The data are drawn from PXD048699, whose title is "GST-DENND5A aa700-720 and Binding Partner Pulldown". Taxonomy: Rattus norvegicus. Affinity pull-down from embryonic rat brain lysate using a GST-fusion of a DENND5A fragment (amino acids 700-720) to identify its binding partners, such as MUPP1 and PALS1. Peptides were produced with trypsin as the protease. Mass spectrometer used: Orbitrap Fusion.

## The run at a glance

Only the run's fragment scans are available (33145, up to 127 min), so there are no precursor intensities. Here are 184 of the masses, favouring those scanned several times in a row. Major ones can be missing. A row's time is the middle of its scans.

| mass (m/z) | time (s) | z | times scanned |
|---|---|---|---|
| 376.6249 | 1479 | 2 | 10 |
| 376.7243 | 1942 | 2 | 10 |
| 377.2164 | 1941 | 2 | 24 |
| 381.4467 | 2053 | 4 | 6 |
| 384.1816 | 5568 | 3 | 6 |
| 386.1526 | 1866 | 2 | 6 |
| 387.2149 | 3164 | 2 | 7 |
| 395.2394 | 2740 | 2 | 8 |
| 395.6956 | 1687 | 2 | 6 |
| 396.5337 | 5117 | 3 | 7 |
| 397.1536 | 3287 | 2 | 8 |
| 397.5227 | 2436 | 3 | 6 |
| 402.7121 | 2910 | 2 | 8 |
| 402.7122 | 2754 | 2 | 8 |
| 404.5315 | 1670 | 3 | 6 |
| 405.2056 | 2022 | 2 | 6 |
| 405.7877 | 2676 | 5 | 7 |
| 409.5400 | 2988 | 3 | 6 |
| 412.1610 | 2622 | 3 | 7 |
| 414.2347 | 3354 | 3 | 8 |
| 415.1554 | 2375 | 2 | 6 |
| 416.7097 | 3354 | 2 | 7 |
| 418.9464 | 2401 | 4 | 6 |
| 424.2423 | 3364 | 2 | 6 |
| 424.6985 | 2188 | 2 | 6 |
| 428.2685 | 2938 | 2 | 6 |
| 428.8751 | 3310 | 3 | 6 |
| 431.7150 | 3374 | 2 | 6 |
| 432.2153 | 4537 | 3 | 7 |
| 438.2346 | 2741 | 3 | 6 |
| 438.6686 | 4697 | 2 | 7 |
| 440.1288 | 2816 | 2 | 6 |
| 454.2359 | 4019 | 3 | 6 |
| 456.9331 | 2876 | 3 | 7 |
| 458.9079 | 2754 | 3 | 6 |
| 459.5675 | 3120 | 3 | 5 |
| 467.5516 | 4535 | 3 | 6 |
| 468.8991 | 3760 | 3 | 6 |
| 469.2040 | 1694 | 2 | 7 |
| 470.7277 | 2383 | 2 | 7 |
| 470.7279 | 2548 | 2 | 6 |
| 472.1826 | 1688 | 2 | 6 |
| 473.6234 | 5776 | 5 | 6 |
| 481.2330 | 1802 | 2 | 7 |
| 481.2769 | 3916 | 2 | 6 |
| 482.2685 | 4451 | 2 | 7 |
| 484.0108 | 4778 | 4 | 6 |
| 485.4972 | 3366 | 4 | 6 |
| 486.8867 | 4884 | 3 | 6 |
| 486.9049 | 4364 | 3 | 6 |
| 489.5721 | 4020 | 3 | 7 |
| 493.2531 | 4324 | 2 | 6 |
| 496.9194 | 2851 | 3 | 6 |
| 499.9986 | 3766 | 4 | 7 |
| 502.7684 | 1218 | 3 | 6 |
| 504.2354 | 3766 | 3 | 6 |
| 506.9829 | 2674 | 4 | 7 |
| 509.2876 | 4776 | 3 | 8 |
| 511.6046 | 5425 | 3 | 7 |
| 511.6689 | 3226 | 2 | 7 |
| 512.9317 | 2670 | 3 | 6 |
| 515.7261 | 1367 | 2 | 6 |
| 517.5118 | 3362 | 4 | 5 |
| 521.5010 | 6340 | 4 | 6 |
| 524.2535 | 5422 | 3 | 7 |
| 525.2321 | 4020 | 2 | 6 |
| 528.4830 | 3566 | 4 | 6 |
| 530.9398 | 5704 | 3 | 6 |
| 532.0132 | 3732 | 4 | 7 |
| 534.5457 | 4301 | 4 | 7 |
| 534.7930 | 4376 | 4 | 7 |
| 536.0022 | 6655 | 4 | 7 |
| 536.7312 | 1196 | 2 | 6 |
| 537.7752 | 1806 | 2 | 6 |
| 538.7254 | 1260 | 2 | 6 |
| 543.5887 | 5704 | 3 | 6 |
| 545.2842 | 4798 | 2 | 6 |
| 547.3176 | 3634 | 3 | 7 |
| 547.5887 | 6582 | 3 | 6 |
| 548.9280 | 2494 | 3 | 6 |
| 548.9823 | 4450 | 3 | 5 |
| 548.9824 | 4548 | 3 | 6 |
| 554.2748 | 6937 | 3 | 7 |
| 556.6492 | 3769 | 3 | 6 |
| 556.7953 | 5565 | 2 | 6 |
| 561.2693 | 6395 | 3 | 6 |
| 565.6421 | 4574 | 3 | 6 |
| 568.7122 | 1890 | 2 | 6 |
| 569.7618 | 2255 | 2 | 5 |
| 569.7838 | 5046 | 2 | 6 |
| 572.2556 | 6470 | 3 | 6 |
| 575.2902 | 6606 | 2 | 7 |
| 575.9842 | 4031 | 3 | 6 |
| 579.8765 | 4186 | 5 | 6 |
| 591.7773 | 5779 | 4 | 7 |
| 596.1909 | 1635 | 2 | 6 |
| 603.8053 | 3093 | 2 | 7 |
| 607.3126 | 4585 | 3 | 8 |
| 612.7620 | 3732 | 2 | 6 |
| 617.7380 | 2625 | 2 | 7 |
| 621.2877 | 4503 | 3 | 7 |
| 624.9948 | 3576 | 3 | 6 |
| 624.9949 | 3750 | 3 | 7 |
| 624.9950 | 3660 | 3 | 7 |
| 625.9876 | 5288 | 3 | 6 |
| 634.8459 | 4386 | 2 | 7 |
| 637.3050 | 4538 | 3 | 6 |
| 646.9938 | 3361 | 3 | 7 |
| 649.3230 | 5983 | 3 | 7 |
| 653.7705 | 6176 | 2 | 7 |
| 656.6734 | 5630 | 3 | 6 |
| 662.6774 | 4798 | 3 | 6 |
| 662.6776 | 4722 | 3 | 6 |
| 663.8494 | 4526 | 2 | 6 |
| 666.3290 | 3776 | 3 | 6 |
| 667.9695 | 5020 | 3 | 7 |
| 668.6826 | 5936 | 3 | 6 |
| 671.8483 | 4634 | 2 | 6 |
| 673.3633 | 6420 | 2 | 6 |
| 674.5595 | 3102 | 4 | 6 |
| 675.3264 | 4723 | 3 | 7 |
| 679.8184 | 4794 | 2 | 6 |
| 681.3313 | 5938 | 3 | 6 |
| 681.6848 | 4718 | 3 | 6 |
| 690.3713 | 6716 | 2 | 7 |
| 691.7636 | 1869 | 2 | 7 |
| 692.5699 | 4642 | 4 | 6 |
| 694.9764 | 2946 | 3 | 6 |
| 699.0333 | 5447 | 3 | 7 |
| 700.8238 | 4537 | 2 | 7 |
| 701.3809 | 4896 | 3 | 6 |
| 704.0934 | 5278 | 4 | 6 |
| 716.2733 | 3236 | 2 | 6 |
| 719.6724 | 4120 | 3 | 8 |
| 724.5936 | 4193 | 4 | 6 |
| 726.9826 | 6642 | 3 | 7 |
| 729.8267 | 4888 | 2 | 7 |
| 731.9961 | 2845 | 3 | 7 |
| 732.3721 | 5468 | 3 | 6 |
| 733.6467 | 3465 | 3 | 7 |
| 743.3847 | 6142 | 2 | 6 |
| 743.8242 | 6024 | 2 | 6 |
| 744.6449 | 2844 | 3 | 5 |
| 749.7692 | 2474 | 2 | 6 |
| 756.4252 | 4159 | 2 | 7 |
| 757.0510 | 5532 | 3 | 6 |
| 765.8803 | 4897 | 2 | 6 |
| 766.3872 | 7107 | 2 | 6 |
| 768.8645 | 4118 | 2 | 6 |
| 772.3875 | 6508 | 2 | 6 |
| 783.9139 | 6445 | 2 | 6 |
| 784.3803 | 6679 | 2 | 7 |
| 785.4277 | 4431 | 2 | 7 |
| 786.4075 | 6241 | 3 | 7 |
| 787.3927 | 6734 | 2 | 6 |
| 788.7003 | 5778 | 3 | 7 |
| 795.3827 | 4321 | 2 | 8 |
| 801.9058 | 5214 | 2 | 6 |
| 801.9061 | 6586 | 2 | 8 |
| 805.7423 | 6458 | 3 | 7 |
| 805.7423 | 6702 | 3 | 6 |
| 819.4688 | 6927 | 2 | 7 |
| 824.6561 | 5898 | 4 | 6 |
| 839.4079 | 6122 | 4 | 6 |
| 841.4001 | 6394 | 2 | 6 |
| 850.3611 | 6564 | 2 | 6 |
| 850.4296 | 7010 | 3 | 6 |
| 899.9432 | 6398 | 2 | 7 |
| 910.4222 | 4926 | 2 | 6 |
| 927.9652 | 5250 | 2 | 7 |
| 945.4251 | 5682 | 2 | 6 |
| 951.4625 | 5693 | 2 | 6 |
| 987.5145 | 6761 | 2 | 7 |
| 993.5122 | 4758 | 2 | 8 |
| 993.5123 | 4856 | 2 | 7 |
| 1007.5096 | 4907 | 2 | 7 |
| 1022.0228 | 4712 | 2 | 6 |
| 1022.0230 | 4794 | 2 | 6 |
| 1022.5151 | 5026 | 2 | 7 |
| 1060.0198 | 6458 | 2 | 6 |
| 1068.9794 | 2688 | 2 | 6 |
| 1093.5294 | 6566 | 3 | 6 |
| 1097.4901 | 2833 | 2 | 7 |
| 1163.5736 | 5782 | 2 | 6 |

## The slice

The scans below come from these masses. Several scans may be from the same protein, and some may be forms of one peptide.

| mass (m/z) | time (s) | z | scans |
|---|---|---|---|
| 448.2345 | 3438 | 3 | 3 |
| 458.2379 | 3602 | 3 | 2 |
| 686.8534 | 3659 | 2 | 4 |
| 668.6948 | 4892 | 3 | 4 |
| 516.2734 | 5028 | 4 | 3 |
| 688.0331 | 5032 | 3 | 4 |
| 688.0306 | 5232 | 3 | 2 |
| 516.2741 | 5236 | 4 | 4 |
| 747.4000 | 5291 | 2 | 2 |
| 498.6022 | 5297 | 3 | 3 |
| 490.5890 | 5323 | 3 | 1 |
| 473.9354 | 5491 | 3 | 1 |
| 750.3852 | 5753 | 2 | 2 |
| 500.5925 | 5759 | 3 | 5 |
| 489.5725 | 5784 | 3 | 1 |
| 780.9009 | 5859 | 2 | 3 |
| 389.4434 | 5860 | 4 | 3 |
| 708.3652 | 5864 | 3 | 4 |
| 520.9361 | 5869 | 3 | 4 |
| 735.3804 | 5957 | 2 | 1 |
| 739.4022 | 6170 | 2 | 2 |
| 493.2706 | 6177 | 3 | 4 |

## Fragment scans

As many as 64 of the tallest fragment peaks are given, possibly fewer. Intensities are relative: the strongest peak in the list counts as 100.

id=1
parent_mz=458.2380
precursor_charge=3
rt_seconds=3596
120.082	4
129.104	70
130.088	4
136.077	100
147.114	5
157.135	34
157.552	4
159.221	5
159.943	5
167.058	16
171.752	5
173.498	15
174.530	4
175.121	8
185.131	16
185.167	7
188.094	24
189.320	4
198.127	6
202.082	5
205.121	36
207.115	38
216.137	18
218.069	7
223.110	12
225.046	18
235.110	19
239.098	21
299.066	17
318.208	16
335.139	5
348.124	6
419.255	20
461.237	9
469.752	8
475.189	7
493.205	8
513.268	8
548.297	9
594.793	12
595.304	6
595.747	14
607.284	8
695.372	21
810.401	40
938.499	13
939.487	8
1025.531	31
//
First choice: no peptide assigned

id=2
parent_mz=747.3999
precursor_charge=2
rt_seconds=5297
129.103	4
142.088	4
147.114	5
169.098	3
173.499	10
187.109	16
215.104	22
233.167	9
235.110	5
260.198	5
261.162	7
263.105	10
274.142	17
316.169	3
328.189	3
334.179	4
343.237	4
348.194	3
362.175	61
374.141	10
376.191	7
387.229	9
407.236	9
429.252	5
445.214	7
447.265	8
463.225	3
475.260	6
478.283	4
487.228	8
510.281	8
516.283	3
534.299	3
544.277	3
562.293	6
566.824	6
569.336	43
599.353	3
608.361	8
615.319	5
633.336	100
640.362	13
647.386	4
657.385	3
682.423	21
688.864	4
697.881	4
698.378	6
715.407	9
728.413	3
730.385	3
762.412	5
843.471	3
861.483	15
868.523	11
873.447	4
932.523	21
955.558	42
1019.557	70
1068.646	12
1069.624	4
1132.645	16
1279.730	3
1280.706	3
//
First choice: VDFLSK[Carboxymethyl]LPEM[Oxidation]LK
Est. probability: 75%
Interpreted peaks: 129.10 (y1-H2O), 147.11 (y1), 187.11 (a2), 215.10 (b2), 233.17 (int FL-CO), 235.11 (int DF-CO), 260.20 (y2), 261.16 (int FL), 263.11 (int DF), 274.14 (int SK[Carboxymethyl]), 334.18 (a3), 343.24 (y3-CH4SO), 348.19 (int FLS), 362.18 (b3), 374.14 (int PEM[Oxidation]), 376.19 (int DFL), 387.23 (int LSK[Carboxymethyl]), 407.24 (y3), 447.27 (a4), 463.23 (int DFLS), 475.26 (b4), 478.28 (y8-CH4SO^2), 487.23 (int LPEM[Oxidation]), 510.28 (y8^2), 534.30 (a5), 544.28 (b5-H2O), 562.29 (b5), 566.82 (y9^2), 569.34 (y5-CH4SO), 608.36 (y10-CH4SO^2), 615.32 (y5-H2O), 633.34 (y5), 640.36 (y10^2), 682.42 (y6-CH4SO), 688.86 (y11-H2O^2), 697.88 (y11^2), 698.38 (y11^2 iso1), 715.41 (precursor-CH4SO^2), 728.41 (y6-H2O), 730.39 (b6-H2O), 843.47 (b7-H2O), 861.48 (b7), 868.52 (y7-CH4SO), 932.52 (y7), 955.56 (y8-CH4SO), 1019.56 (y8), 1068.65 (y9-CH4SO), 1132.65 (y9)

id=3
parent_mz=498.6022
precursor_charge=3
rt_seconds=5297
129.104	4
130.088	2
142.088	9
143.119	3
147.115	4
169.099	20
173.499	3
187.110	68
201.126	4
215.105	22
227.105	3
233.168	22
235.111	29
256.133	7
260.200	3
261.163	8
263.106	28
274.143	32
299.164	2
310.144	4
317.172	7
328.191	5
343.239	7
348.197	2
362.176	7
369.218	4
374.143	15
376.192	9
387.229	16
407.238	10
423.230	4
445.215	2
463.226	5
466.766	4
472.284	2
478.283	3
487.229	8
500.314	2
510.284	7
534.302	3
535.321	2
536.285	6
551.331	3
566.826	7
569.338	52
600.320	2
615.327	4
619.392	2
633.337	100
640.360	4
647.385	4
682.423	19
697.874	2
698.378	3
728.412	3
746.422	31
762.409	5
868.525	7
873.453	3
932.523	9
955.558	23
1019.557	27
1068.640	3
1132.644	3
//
First choice: VDFLSK[Carboxymethyl]LPEM[Oxidation]LK
Est. probability: 75%
Interpreted peaks: 129.10 (y1-H2O), 130.09 (y1-NH3), 147.12 (y1), 187.11 (a2), 201.13 (int LS), 215.11 (b2), 227.11 (int PE), 233.17 (int FL-CO), 235.11 (int DF-CO), 256.13 (int SK[Carboxymethyl]-H2O), 260.20 (y2), 261.16 (int FL), 263.11 (int DF), 274.14 (int SK[Carboxymethyl]), 317.17 (y5^2), 343.24 (y3-CH4SO), 348.20 (int FLS), 362.18 (b3), 369.22 (int LSK[Carboxymethyl]-H2O), 374.14 (int PEM[Oxidation]), 376.19 (int DFL), 387.23 (int LSK[Carboxymethyl]), 407.24 (y3), 463.23 (int DFLS), 466.77 (y7^2), 472.28 (y4-CH4SO), 478.28 (y8-CH4SO^2), 487.23 (int LPEM[Oxidation]), 500.31 (int LSK[Carboxymethyl]L), 510.28 (y8^2), 534.30 (int FLSK[Carboxymethyl]), 536.29 (y4), 566.83 (y9^2), 569.34 (y5-CH4SO), 615.33 (y5-H2O), 633.34 (y5), 640.36 (y10^2), 682.42 (y6-CH4SO), 697.87 (y11^2), 698.38 (y11^2 iso1), 728.41 (y6-H2O), 746.42 (y6), 868.53 (y7-CH4SO), 932.52 (y7), 955.56 (y8-CH4SO), 1019.56 (y8), 1068.64 (y9-CH4SO), 1132.64 (y9)

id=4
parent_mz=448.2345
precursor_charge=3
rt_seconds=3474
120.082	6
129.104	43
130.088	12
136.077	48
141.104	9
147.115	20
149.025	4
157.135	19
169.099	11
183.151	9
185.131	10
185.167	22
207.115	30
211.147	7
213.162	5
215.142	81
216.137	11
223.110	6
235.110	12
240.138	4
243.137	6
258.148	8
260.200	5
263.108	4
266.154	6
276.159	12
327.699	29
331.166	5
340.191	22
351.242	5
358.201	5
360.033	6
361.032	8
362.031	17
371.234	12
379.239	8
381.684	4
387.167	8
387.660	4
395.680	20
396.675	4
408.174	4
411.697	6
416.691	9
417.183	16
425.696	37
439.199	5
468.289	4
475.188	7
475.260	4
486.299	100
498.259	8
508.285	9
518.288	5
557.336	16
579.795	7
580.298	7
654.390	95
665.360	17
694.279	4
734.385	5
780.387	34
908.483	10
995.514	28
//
First choice: IAYSKDFET[Formyl]LK
Est. probability: 90%
Interpreted peaks: 120.08 (F immonium), 129.10 (y1-H2O), 130.09 (y1-NH3), 136.08 (Y immonium), 147.12 (y1), 157.14 (a2), 185.13 (b2), 260.20 (y2), 331.17 (b6-NH3^2), 371.23 (y3-H2O), 498.26 (y8^2), 518.29 (y4), 579.80 (y9^2), 580.30 (y9^2 iso1), 665.36 (y5), 780.39 (y6), 908.48 (y7), 995.51 (y8)

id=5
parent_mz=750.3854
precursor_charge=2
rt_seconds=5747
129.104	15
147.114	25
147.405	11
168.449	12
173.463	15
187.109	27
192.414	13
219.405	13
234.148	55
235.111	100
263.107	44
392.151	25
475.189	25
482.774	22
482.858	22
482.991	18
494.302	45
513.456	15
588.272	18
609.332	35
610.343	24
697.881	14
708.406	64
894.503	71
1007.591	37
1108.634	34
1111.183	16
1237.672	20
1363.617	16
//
First choice: DFETLK[Carboxymethyl]VDFLSK
Est. probability: 75%
Interpreted peaks: 129.10 (y1-H2O), 147.11 (y1), 234.15 (y2), 235.11 (a2), 263.11 (b2), 392.15 (b3), 475.19 (b4-H2O), 494.30 (y4), 588.27 (b5-H2O), 609.33 (y5), 610.34 (y10-H2O^2), 708.41 (y6), 894.50 (y7), 1007.59 (y8), 1108.63 (y9), 1237.67 (y10)

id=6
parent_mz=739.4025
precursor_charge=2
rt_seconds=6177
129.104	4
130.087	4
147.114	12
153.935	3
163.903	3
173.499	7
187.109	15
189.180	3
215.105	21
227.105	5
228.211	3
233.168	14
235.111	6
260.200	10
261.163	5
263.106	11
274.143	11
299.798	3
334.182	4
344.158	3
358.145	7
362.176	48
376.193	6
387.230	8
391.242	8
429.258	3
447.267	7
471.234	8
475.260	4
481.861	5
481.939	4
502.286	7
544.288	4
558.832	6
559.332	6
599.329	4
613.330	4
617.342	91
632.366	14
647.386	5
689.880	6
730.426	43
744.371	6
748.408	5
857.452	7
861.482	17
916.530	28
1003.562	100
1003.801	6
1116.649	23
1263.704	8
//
First choice: VDFLSK[Carboxymethyl]LPEMLK
Est. probability: 75%
Interpreted peaks: 129.10 (y1-H2O), 130.09 (y1-NH3), 147.11 (y1), 187.11 (a2), 215.11 (b2), 227.11 (int PE), 233.17 (int FL-CO), 235.11 (int DF-CO), 260.20 (y2), 261.16 (int FL), 263.11 (int DF), 274.14 (int SK[Carboxymethyl]), 334.18 (a3), 358.15 (int PEM), 362.18 (b3), 376.19 (int DFL), 387.23 (int LSK[Carboxymethyl]), 391.24 (y3), 447.27 (a4), 471.23 (int LPEM), 475.26 (b4), 502.29 (y8^2), 544.29 (b9^2), 558.83 (y9^2), 559.33 (y9^2 iso1), 599.33 (y5-H2O), 617.34 (y5), 632.37 (y10^2), 689.88 (y11^2), 730.43 (y6), 748.41 (b6), 861.48 (b7), 916.53 (y7), 1003.56 (y8), 1116.65 (y9), 1263.70 (y10)

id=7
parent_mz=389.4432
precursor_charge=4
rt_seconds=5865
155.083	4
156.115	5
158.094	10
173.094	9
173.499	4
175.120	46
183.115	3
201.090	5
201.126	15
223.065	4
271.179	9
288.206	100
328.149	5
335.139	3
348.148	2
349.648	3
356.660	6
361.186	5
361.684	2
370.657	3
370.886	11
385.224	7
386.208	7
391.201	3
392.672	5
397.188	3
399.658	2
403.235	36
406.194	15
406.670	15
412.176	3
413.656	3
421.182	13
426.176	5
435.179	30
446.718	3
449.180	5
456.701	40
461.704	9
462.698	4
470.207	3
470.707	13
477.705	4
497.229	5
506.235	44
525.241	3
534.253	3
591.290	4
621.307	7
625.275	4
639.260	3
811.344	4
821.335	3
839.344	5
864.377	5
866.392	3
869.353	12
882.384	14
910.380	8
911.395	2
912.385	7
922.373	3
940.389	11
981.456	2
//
First choice: AEISMLEGAVLDIR plus a calcium ion in place of two protons (+37.947 Da), site not determined
Est. probability: 90%
Interpreted peaks: 158.09 (y1-NH3), 173.09 (a2), 175.12 (y1), 183.12 (int IS-H2O), 201.09 (b2), 201.13 (int IS), 271.18 (y2-NH3), 288.21 (y2), 385.22 (y3-H2O), 386.21 (y3-NH3), 403.24 (y3), 446.72 (y8-H2O^2), 621.31 (y11^2), 869.35 (b8), 922.37 (b9-H2O), 940.39 (b9)

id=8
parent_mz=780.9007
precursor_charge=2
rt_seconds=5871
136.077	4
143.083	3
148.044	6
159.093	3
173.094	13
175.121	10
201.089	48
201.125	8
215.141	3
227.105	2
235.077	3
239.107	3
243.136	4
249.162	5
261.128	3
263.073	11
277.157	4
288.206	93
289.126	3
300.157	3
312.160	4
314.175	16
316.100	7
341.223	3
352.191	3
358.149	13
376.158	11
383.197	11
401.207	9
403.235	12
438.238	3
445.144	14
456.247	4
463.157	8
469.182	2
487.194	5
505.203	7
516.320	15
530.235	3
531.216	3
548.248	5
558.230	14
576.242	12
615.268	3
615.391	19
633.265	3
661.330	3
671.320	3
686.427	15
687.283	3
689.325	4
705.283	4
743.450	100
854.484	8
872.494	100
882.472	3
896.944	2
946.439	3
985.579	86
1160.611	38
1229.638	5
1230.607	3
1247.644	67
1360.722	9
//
First choice: no confident match

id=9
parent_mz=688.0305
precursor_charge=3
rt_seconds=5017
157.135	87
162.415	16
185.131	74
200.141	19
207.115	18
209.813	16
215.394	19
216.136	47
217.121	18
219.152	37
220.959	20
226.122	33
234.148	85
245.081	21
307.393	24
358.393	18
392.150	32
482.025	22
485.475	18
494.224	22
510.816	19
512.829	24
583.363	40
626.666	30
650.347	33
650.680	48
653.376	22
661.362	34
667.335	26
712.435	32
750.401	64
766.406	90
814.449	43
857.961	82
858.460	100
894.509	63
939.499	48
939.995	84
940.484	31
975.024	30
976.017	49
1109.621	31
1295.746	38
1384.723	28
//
First choice: not identified

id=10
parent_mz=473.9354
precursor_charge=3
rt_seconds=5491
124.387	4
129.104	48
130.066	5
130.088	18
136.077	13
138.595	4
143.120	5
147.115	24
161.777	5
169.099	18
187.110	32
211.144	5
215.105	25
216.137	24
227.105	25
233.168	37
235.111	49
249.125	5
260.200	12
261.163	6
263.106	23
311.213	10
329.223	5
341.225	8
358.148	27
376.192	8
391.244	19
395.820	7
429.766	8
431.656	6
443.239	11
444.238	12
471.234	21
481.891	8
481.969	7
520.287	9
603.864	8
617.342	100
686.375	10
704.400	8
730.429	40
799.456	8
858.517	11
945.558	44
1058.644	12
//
First choice: VDFLSKLPEMLK
Est. probability: 99%
Interpreted peaks: 129.10 (y1-H2O), 130.09 (y1-NH3), 147.12 (y1), 187.11 (a2), 215.11 (b2), 216.14 (int SK), 227.11 (int PE), 233.17 (int FL-CO), 235.11 (int DF-CO), 260.20 (y2), 261.16 (int FL), 263.11 (int DF), 311.21 (int LSK-H2O), 329.22 (int LSK), 358.15 (int PEM), 376.19 (int DFL), 391.24 (y3), 429.77 (y7^2), 471.23 (int LPEM), 520.29 (y4), 617.34 (y5), 730.43 (y6), 858.52 (y7), 945.56 (y8), 1058.64 (y9)

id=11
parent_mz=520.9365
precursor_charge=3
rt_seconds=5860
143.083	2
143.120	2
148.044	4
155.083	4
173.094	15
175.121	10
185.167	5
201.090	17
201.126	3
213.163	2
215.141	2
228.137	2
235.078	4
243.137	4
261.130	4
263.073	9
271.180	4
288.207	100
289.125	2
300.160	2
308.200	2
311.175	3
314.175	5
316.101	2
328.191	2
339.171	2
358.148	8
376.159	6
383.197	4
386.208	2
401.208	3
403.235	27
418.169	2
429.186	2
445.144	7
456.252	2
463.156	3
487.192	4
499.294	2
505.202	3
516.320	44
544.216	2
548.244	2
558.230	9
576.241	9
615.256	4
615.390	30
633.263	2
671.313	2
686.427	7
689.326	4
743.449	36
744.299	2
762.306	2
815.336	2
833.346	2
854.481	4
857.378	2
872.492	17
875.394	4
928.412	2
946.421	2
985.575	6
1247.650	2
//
Relative to scan 7, the neutral mass is about 6.04 Da heavier. Recurring here: scan 7's b2, y1, y2 and y3. Shifted by that mass: scan 7's b8 to 875.39, b9 to 946.42.
First choice: AEIS[Formyl]M[Oxidation]LEGAVLDIR
Est. probability: 90%
Interpreted peaks: 173.09 (a2), 175.12 (y1), 185.17 (int VL-CO), 201.09 (b2), 213.16 (int VL), 215.14 (int EI-CO), 228.14 (int GAV), 235.08 (int S[Formyl]M[Oxidation]-CO), 243.14 (int EI), 261.13 (int M[Oxidation]L), 263.07 (int S[Formyl]M[Oxidation]), 271.18 (y2-NH3), 288.21 (y2), 300.16 (int LEG), 308.20 (y5^2), 314.18 (b3), 328.19 (int VLD), 358.15 (int IS[Formyl]M[Oxidation]-H2O), 376.16 (int IS[Formyl]M[Oxidation]), 386.21 (y3-NH3), 403.24 (y3), 499.29 (y4-NH3), 505.20 (int EIS[Formyl]M[Oxidation]), 516.32 (y4), 548.24 (a5), 558.23 (b5-H2O), 576.24 (b5), 615.39 (y5), 671.31 (b6-H2O), 686.43 (y6), 689.33 (b6), 743.45 (y7), 854.48 (y8-H2O), 857.38 (b8-H2O), 872.49 (y8), 875.39 (b8), 928.41 (b9-H2O), 946.42 (b9), 985.58 (y9), 1247.65 (y11)

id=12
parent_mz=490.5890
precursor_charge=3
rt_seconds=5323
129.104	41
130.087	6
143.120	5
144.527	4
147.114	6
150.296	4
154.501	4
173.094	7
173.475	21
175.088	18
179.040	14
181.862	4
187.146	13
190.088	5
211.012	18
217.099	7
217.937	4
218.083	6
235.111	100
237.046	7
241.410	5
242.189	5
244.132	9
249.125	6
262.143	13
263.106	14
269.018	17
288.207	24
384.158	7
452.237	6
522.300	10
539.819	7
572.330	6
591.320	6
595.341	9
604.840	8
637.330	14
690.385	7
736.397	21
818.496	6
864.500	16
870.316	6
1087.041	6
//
First choice: DFETLKVDFLS[Formyl]K
Est. probability: 90%
Interpreted peaks: 129.10 (y1-H2O), 130.09 (y1-NH3), 147.11 (y1), 235.11 (a2), 242.19 (int LK), 244.13 (y2-H2O), 262.14 (y2), 263.11 (b2), 522.30 (y4), 539.82 (y9^2), 595.34 (y10-H2O^2), 637.33 (y5), 736.40 (y6), 864.50 (y7)

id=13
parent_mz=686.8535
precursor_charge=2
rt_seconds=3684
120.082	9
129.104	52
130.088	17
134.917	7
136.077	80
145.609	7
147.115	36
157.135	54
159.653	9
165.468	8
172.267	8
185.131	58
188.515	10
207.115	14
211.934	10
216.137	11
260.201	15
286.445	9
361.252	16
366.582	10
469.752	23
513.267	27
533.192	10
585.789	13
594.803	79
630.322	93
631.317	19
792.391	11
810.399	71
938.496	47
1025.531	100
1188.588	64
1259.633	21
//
First choice: unidentified

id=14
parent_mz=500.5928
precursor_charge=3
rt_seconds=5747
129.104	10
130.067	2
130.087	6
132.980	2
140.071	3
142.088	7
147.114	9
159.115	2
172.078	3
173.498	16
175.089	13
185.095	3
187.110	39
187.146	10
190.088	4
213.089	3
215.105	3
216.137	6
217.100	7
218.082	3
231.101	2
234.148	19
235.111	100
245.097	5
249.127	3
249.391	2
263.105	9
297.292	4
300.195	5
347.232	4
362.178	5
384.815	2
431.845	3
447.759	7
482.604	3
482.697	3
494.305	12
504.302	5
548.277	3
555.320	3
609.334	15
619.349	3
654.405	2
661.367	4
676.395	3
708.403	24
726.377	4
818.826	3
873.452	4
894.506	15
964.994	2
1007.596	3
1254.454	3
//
Compared with scan 12, this peptide measures about 30.01 Da heavier. The peaks in common include that scan's b2 and y1. Moved by the same mass: scan 12's y7 to 894.51.
First choice: DFETLK[Carboxymethyl]VDFLSK
Est. probability: 75%
Interpreted peaks: 129.10 (y1-H2O), 130.09 (y1-NH3), 147.11 (y1), 187.11 (int VD-CO), 213.09 (int ET-H2O), 215.11 (int VD), 216.14 (y2-H2O), 231.10 (int ET), 234.15 (y2), 235.11 (a2), 245.10 (b2-H2O), 263.11 (b2), 300.20 (int LK[Carboxymethyl]), 347.23 (y3), 362.18 (int VDF), 447.76 (y7^2), 494.31 (y4), 504.30 (y8^2), 548.28 (int K[Carboxymethyl]VDF), 609.33 (y5), 619.35 (y10^2), 708.40 (y6), 873.45 (b7-H2O), 894.51 (y7), 1007.60 (y8)

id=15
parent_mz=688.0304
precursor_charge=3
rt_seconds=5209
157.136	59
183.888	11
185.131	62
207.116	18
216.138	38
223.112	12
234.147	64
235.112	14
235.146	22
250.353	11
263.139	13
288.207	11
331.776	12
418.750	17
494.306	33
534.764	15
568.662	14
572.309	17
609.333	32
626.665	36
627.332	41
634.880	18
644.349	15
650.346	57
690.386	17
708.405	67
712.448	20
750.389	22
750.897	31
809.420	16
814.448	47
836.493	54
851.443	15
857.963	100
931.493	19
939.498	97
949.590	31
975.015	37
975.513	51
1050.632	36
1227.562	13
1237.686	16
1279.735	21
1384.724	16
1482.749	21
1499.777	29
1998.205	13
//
First choice: not identified

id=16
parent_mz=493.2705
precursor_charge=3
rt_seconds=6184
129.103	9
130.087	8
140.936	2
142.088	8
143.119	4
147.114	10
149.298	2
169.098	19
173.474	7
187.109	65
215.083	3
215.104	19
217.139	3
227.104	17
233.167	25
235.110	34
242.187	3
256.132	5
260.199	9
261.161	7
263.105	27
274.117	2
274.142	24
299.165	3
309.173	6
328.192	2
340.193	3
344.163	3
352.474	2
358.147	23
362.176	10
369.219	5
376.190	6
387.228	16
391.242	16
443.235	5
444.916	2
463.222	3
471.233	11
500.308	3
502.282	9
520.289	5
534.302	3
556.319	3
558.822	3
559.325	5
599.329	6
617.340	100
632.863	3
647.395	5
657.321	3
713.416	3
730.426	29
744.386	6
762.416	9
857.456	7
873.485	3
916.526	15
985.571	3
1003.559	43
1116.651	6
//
Compared with scan 10, this peptide measures about 58.01 Da heavier. Shared peaks include that scan's b2, y1, y2, y3, y4, y5 and y6. Shifted by that mass: scan 10's y7 to 916.53, y8 to 1003.56, y9 to 1116.65.
First choice: VDFLSK[Carboxymethyl]LPEMLK
Est. probability: 75%
Interpreted peaks: 129.10 (y1-H2O), 130.09 (y1-NH3), 147.11 (y1), 187.11 (a2), 215.10 (b2), 227.10 (int PE), 233.17 (int FL-CO), 235.11 (int DF-CO), 242.19 (y2-H2O), 256.13 (int SK[Carboxymethyl]-H2O), 260.20 (y2), 261.16 (int FL), 263.11 (int DF), 274.14 (int SK[Carboxymethyl]), 309.17 (y5^2), 340.19 (int LPE), 344.16 (b3-H2O), 358.15 (int PEM), 362.18 (b3), 369.22 (int LSK[Carboxymethyl]-H2O), 376.19 (int DFL), 387.23 (int LSK[Carboxymethyl]), 391.24 (y3), 463.22 (int DFLS), 471.23 (int LPEM), 502.28 (y8^2), 520.29 (y4), 558.82 (y9^2), 559.33 (y9^2 iso1), 599.33 (y5-H2O), 617.34 (y5), 730.43 (y6), 916.53 (y7), 1003.56 (y8), 1116.65 (y9)

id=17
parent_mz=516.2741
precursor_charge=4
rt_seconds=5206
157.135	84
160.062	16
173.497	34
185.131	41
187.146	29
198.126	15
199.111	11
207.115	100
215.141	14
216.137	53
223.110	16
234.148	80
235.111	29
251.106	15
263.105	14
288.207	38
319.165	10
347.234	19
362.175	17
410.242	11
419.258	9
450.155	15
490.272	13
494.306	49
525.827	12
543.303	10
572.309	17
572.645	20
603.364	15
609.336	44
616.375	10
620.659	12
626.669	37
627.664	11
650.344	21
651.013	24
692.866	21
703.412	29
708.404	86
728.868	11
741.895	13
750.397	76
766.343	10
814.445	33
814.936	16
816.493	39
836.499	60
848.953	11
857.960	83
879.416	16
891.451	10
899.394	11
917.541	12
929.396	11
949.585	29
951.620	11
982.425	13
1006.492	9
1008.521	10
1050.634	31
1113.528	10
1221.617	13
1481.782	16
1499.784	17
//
First choice: no confident match

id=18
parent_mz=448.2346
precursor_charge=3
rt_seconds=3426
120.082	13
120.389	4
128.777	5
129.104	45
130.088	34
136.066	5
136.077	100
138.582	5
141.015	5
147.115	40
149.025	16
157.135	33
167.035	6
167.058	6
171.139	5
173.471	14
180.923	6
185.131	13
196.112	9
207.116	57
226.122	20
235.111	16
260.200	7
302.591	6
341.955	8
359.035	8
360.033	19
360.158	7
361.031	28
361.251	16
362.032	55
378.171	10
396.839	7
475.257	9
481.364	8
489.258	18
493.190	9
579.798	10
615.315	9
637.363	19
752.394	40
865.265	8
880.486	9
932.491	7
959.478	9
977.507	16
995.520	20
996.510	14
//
The same precursor as scan 4. A modification may sit on another residue here, which would move the fragments between the two sites. The peaks in common include that scan's b2, y1, y2, y8 and y9^2.
First choice: IAYS[Formyl]KDFETLK
Est. probability: 90%
Interpreted peaks: 120.08 (F immonium), 129.10 (y1-H2O), 130.09 (y1-NH3), 136.08 (Y immonium), 147.12 (y1), 157.14 (a2), 185.13 (b2), 207.12 (int AY-CO), 235.11 (int AY), 260.20 (y2), 360.16 (int FET-H2O), 361.25 (y3), 378.17 (int FET), 489.26 (y8-H2O^2), 579.80 (y9^2), 615.32 (y10^2), 637.36 (y5), 752.39 (y6), 880.49 (y7), 977.51 (y8-H2O), 995.52 (y8)

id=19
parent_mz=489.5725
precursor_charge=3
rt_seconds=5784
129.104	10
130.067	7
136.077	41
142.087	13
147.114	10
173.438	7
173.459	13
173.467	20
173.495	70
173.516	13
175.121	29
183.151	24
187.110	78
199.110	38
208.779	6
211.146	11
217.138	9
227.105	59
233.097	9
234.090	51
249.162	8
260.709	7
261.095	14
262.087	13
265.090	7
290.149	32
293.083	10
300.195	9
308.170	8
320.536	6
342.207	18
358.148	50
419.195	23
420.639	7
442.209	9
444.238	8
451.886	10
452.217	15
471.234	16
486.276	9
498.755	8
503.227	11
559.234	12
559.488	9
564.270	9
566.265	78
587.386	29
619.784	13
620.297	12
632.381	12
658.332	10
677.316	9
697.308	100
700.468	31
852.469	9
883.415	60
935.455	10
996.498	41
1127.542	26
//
First choice: LPEMLK[Carboxymethyl]MFEDR
Est. probability: 75%
Interpreted peaks: 175.12 (y1), 183.15 (a2), 211.15 (b2), 290.15 (y2), 358.15 (int PEM), 419.20 (y3), 442.21 (y6^2), 451.89 (y10^3), 452.22 (y10^3 iso1), 471.23 (b4), 498.76 (y7^2), 564.27 (y8^2), 566.27 (y4), 619.78 (y9-H2O^2), 677.32 (y10^2), 697.31 (y5), 883.42 (y6), 996.50 (y7), 1127.54 (y8)

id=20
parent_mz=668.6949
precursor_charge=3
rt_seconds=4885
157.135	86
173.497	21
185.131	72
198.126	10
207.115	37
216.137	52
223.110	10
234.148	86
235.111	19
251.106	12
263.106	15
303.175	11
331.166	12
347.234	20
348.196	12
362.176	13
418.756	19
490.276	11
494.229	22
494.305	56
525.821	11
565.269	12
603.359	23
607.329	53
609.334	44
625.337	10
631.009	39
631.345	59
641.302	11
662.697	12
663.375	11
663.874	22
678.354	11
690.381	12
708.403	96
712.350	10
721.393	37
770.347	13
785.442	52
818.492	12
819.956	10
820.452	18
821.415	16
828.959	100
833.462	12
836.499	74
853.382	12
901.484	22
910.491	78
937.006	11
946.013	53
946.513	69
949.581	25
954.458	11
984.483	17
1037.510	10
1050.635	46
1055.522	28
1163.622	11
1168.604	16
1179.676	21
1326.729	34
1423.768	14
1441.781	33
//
Compared with scan 18, the neutral mass is about 661.38 Da heavier. Shared peaks include scan 18's b2. Shifted by that mass, divided by the ion's charge: scan 18's y9^2 to 910.49 (y15^2 here), y10^2 to 946.01 (y16^2 here).
First choice: IAYSKDFETLKVDFLSK
Est. probability: 99%
Interpreted peaks: 157.14 (a2), 185.13 (b2), 207.12 (int AY-CO), 216.14 (y2-H2O), 223.11 (int YS-CO), 234.15 (y2), 235.11 (int AY), 251.11 (int YS), 263.11 (int DF), 331.17 (b6-NH3^2), 347.23 (y3), 348.20 (b3), 362.18 (int VDF), 418.76 (y7^2), 490.28 (int KVDF), 494.23 (int YSKD), 494.31 (y4), 525.82 (y9^2), 607.33 (y15^3), 609.33 (y5), 631.01 (y16^3), 631.35 (y16^3 iso1), 662.70 (precursor-H2O^3), 663.87 (y11^2), 678.35 (b6), 708.40 (y6), 721.39 (y12^2), 785.44 (y13^2), 818.49 (y7-H2O), 819.96 (y14-H2O^2), 820.45 (y14-NH3^2), 828.96 (y14^2), 836.50 (y7), 901.48 (y15-H2O^2), 910.49 (y15^2), 937.01 (y16-H2O^2), 946.01 (y16^2), 946.51 (y16^2 iso1), 949.58 (y8), 1037.51 (b9-H2O), 1050.64 (y9), 1055.52 (b9), 1168.60 (b10), 1179.68 (y10), 1423.77 (y12-H2O), 1441.78 (y12)

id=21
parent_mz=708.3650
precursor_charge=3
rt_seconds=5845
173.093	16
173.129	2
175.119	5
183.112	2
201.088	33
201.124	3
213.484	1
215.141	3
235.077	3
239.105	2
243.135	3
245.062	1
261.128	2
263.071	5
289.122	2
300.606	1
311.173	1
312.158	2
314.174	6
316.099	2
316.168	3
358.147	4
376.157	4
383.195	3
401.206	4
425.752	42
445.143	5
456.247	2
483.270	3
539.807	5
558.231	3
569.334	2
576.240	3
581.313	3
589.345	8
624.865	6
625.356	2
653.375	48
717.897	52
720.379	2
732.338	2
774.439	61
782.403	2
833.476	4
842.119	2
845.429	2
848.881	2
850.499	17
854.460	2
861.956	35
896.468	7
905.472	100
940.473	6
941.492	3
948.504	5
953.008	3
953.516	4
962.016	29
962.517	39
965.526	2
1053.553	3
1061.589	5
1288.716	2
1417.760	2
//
Compared with scan 11, the neutral mass is about 562.29 Da heavier. Shared peaks include scan 11's b2, b3, b5 and y1. Shifted by that mass, divided by the ion's charge: scan 11's y2 to 850.50 (y7 here), y3 to 965.53 (y8 here), y5^2 to 589.35 (y10^2 here).
First choice: AEIS[Formyl]M[Oxidation]LEGAVLDIRYGVSR
Est. probability: 90%
Interpreted peaks: 173.09 (a2), 175.12 (y1), 201.09 (b2), 215.14 (int EI-CO), 235.08 (int S[Formyl]M[Oxidation]-CO), 243.14 (int EI), 245.06 (int S[Formyl]M[Oxidation]-H2O), 261.13 (int M[Oxidation]L), 263.07 (int S[Formyl]M[Oxidation]), 314.17 (b3), 358.15 (int IS[Formyl]M[Oxidation]-H2O), 376.16 (int IS[Formyl]M[Oxidation]), 425.75 (y7^2), 483.27 (y8^2), 539.81 (y9^2), 558.23 (b5-H2O), 576.24 (b5), 581.31 (y5), 589.35 (y10^2), 624.87 (y11^2), 653.38 (y12^2), 717.90 (y13^2), 720.38 (y6-NH3), 774.44 (y14^2), 833.48 (y7-NH3), 850.50 (y7), 896.47 (y16-H2O^2), 905.47 (y16^2), 948.50 (y8-NH3), 953.01 (y17-H2O^2), 953.52 (y17-H2O^2 iso1), 962.02 (y17^2), 962.52 (y17^2 iso1), 965.53 (y8), 1061.59 (y9-NH3), 1288.72 (y12-NH3), 1417.76 (y13-NH3)

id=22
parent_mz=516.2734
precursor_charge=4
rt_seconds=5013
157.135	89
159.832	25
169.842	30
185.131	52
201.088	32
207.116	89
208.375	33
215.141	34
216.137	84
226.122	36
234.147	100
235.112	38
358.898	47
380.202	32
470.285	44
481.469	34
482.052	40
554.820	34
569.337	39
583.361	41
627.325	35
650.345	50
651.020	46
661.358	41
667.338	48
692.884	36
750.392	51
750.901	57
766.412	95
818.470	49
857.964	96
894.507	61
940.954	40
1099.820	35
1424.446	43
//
First choice: none found

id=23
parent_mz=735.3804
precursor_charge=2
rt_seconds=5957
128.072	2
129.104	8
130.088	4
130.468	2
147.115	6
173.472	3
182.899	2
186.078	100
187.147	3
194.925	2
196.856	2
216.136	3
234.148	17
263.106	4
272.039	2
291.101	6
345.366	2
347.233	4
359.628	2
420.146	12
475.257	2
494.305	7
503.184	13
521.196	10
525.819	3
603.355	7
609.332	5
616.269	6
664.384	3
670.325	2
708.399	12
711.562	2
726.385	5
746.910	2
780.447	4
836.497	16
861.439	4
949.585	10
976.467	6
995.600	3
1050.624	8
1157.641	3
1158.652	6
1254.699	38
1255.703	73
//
Relative to scan 20, the neutral mass is about 534.32 Da lighter. Shared peaks include that scan's y3, y4, y5, y6, y7, y8, y9 and y9^2. Moved by the same mass: that scan's b9 to 521.20 (b4 here).
First choice: [Formyl]-DFETLKVDFLSK
Est. probability: 90%
Interpreted peaks: 129.10 (y1-H2O), 130.09 (y1-NH3), 147.12 (y1), 216.14 (y2-H2O), 234.15 (y2), 263.11 (a2), 291.10 (b2), 347.23 (y3), 420.15 (b3), 475.26 (int VDFL), 494.31 (y4), 503.18 (b4-H2O), 521.20 (b4), 525.82 (y9^2), 609.33 (y5), 616.27 (b5-H2O), 708.40 (y6), 726.39 (precursor-H2O^2), 836.50 (y7), 861.44 (b7), 949.59 (y8), 976.47 (b8), 1050.62 (y9)

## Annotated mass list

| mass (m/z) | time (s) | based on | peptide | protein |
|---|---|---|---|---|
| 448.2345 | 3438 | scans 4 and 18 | IAYS[Formyl]KDFETLK | Glutathione S-transferase class-mu 26 kDa isozyme (P08515) |
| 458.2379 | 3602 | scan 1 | no label | - |
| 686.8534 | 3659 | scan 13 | no label | - |
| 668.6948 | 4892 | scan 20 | IAYSKDFETLKVDFLSK | Glutathione S-transferase class-mu 26 kDa isozyme (P08515) |
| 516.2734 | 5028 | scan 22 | no label | - |
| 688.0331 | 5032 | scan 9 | no label | - |
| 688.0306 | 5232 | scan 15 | no label | - |
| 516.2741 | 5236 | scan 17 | no label | - |
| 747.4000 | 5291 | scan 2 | VDFLSK[Carboxymethyl]LPEM[Oxidation]LK (uncertain) | Glutathione S-transferase class-mu 26 kDa isozyme (P08515), if the peptide is right |
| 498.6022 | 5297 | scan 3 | VDFLSK[Carboxymethyl]LPEM[Oxidation]LK (uncertain) | Glutathione S-transferase class-mu 26 kDa isozyme (P08515), if the peptide is right |
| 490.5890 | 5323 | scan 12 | DFETLKVDFLS[Formyl]K | Glutathione S-transferase class-mu 26 kDa isozyme (P08515) |
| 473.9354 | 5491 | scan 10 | VDFLSKLPEMLK | Glutathione S-transferase class-mu 26 kDa isozyme (P08515) |
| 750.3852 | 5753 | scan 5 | DFETLK[Carboxymethyl]VDFLSK (uncertain) | Glutathione S-transferase class-mu 26 kDa isozyme (P08515), if the peptide is right |
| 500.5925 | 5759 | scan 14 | DFETLK[Carboxymethyl]VDFLSK (uncertain) | Glutathione S-transferase class-mu 26 kDa isozyme (P08515), if the peptide is right |
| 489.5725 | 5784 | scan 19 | LPEMLK[Carboxymethyl]MFEDR (uncertain) | Glutathione S-transferase class-mu 26 kDa isozyme (P08515), if the peptide is right |
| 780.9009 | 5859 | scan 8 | no label | - |
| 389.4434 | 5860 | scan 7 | AEISMLEGAVLDIR with a calcium ion in place of two protons (+37.947 Da); the site is not settled | Glutathione S-transferase class-mu 26 kDa isozyme (P08515) |
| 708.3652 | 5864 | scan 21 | AEIS[Formyl]M[Oxidation]LEGAVLDIRYGVSR | Glutathione S-transferase class-mu 26 kDa isozyme (P08515) |
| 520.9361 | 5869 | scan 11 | AEIS[Formyl]M[Oxidation]LEGAVLDIR | Glutathione S-transferase class-mu 26 kDa isozyme (P08515) |
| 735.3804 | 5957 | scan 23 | [Formyl]-DFETLKVDFLSK | Glutathione S-transferase class-mu 26 kDa isozyme (P08515) |
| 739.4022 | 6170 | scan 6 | VDFLSK[Carboxymethyl]LPEMLK (uncertain) | Glutathione S-transferase class-mu 26 kDa isozyme (P08515), if the peptide is right |
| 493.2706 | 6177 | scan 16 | VDFLSK[Carboxymethyl]LPEMLK (uncertain) | Glutathione S-transferase class-mu 26 kDa isozyme (P08515), if the peptide is right |

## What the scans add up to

- Scans 4, 7, 10, 11, 12, 18, 20, 21 and 23: 6 peptides of Glutathione S-transferase class-mu 26 kDa isozyme (P08515, Schistosoma japonicum). These scans cover residues 90-131 of its 218 residues. Scans 2, 3, 5, 6, 14, 16 and 19 may belong here too.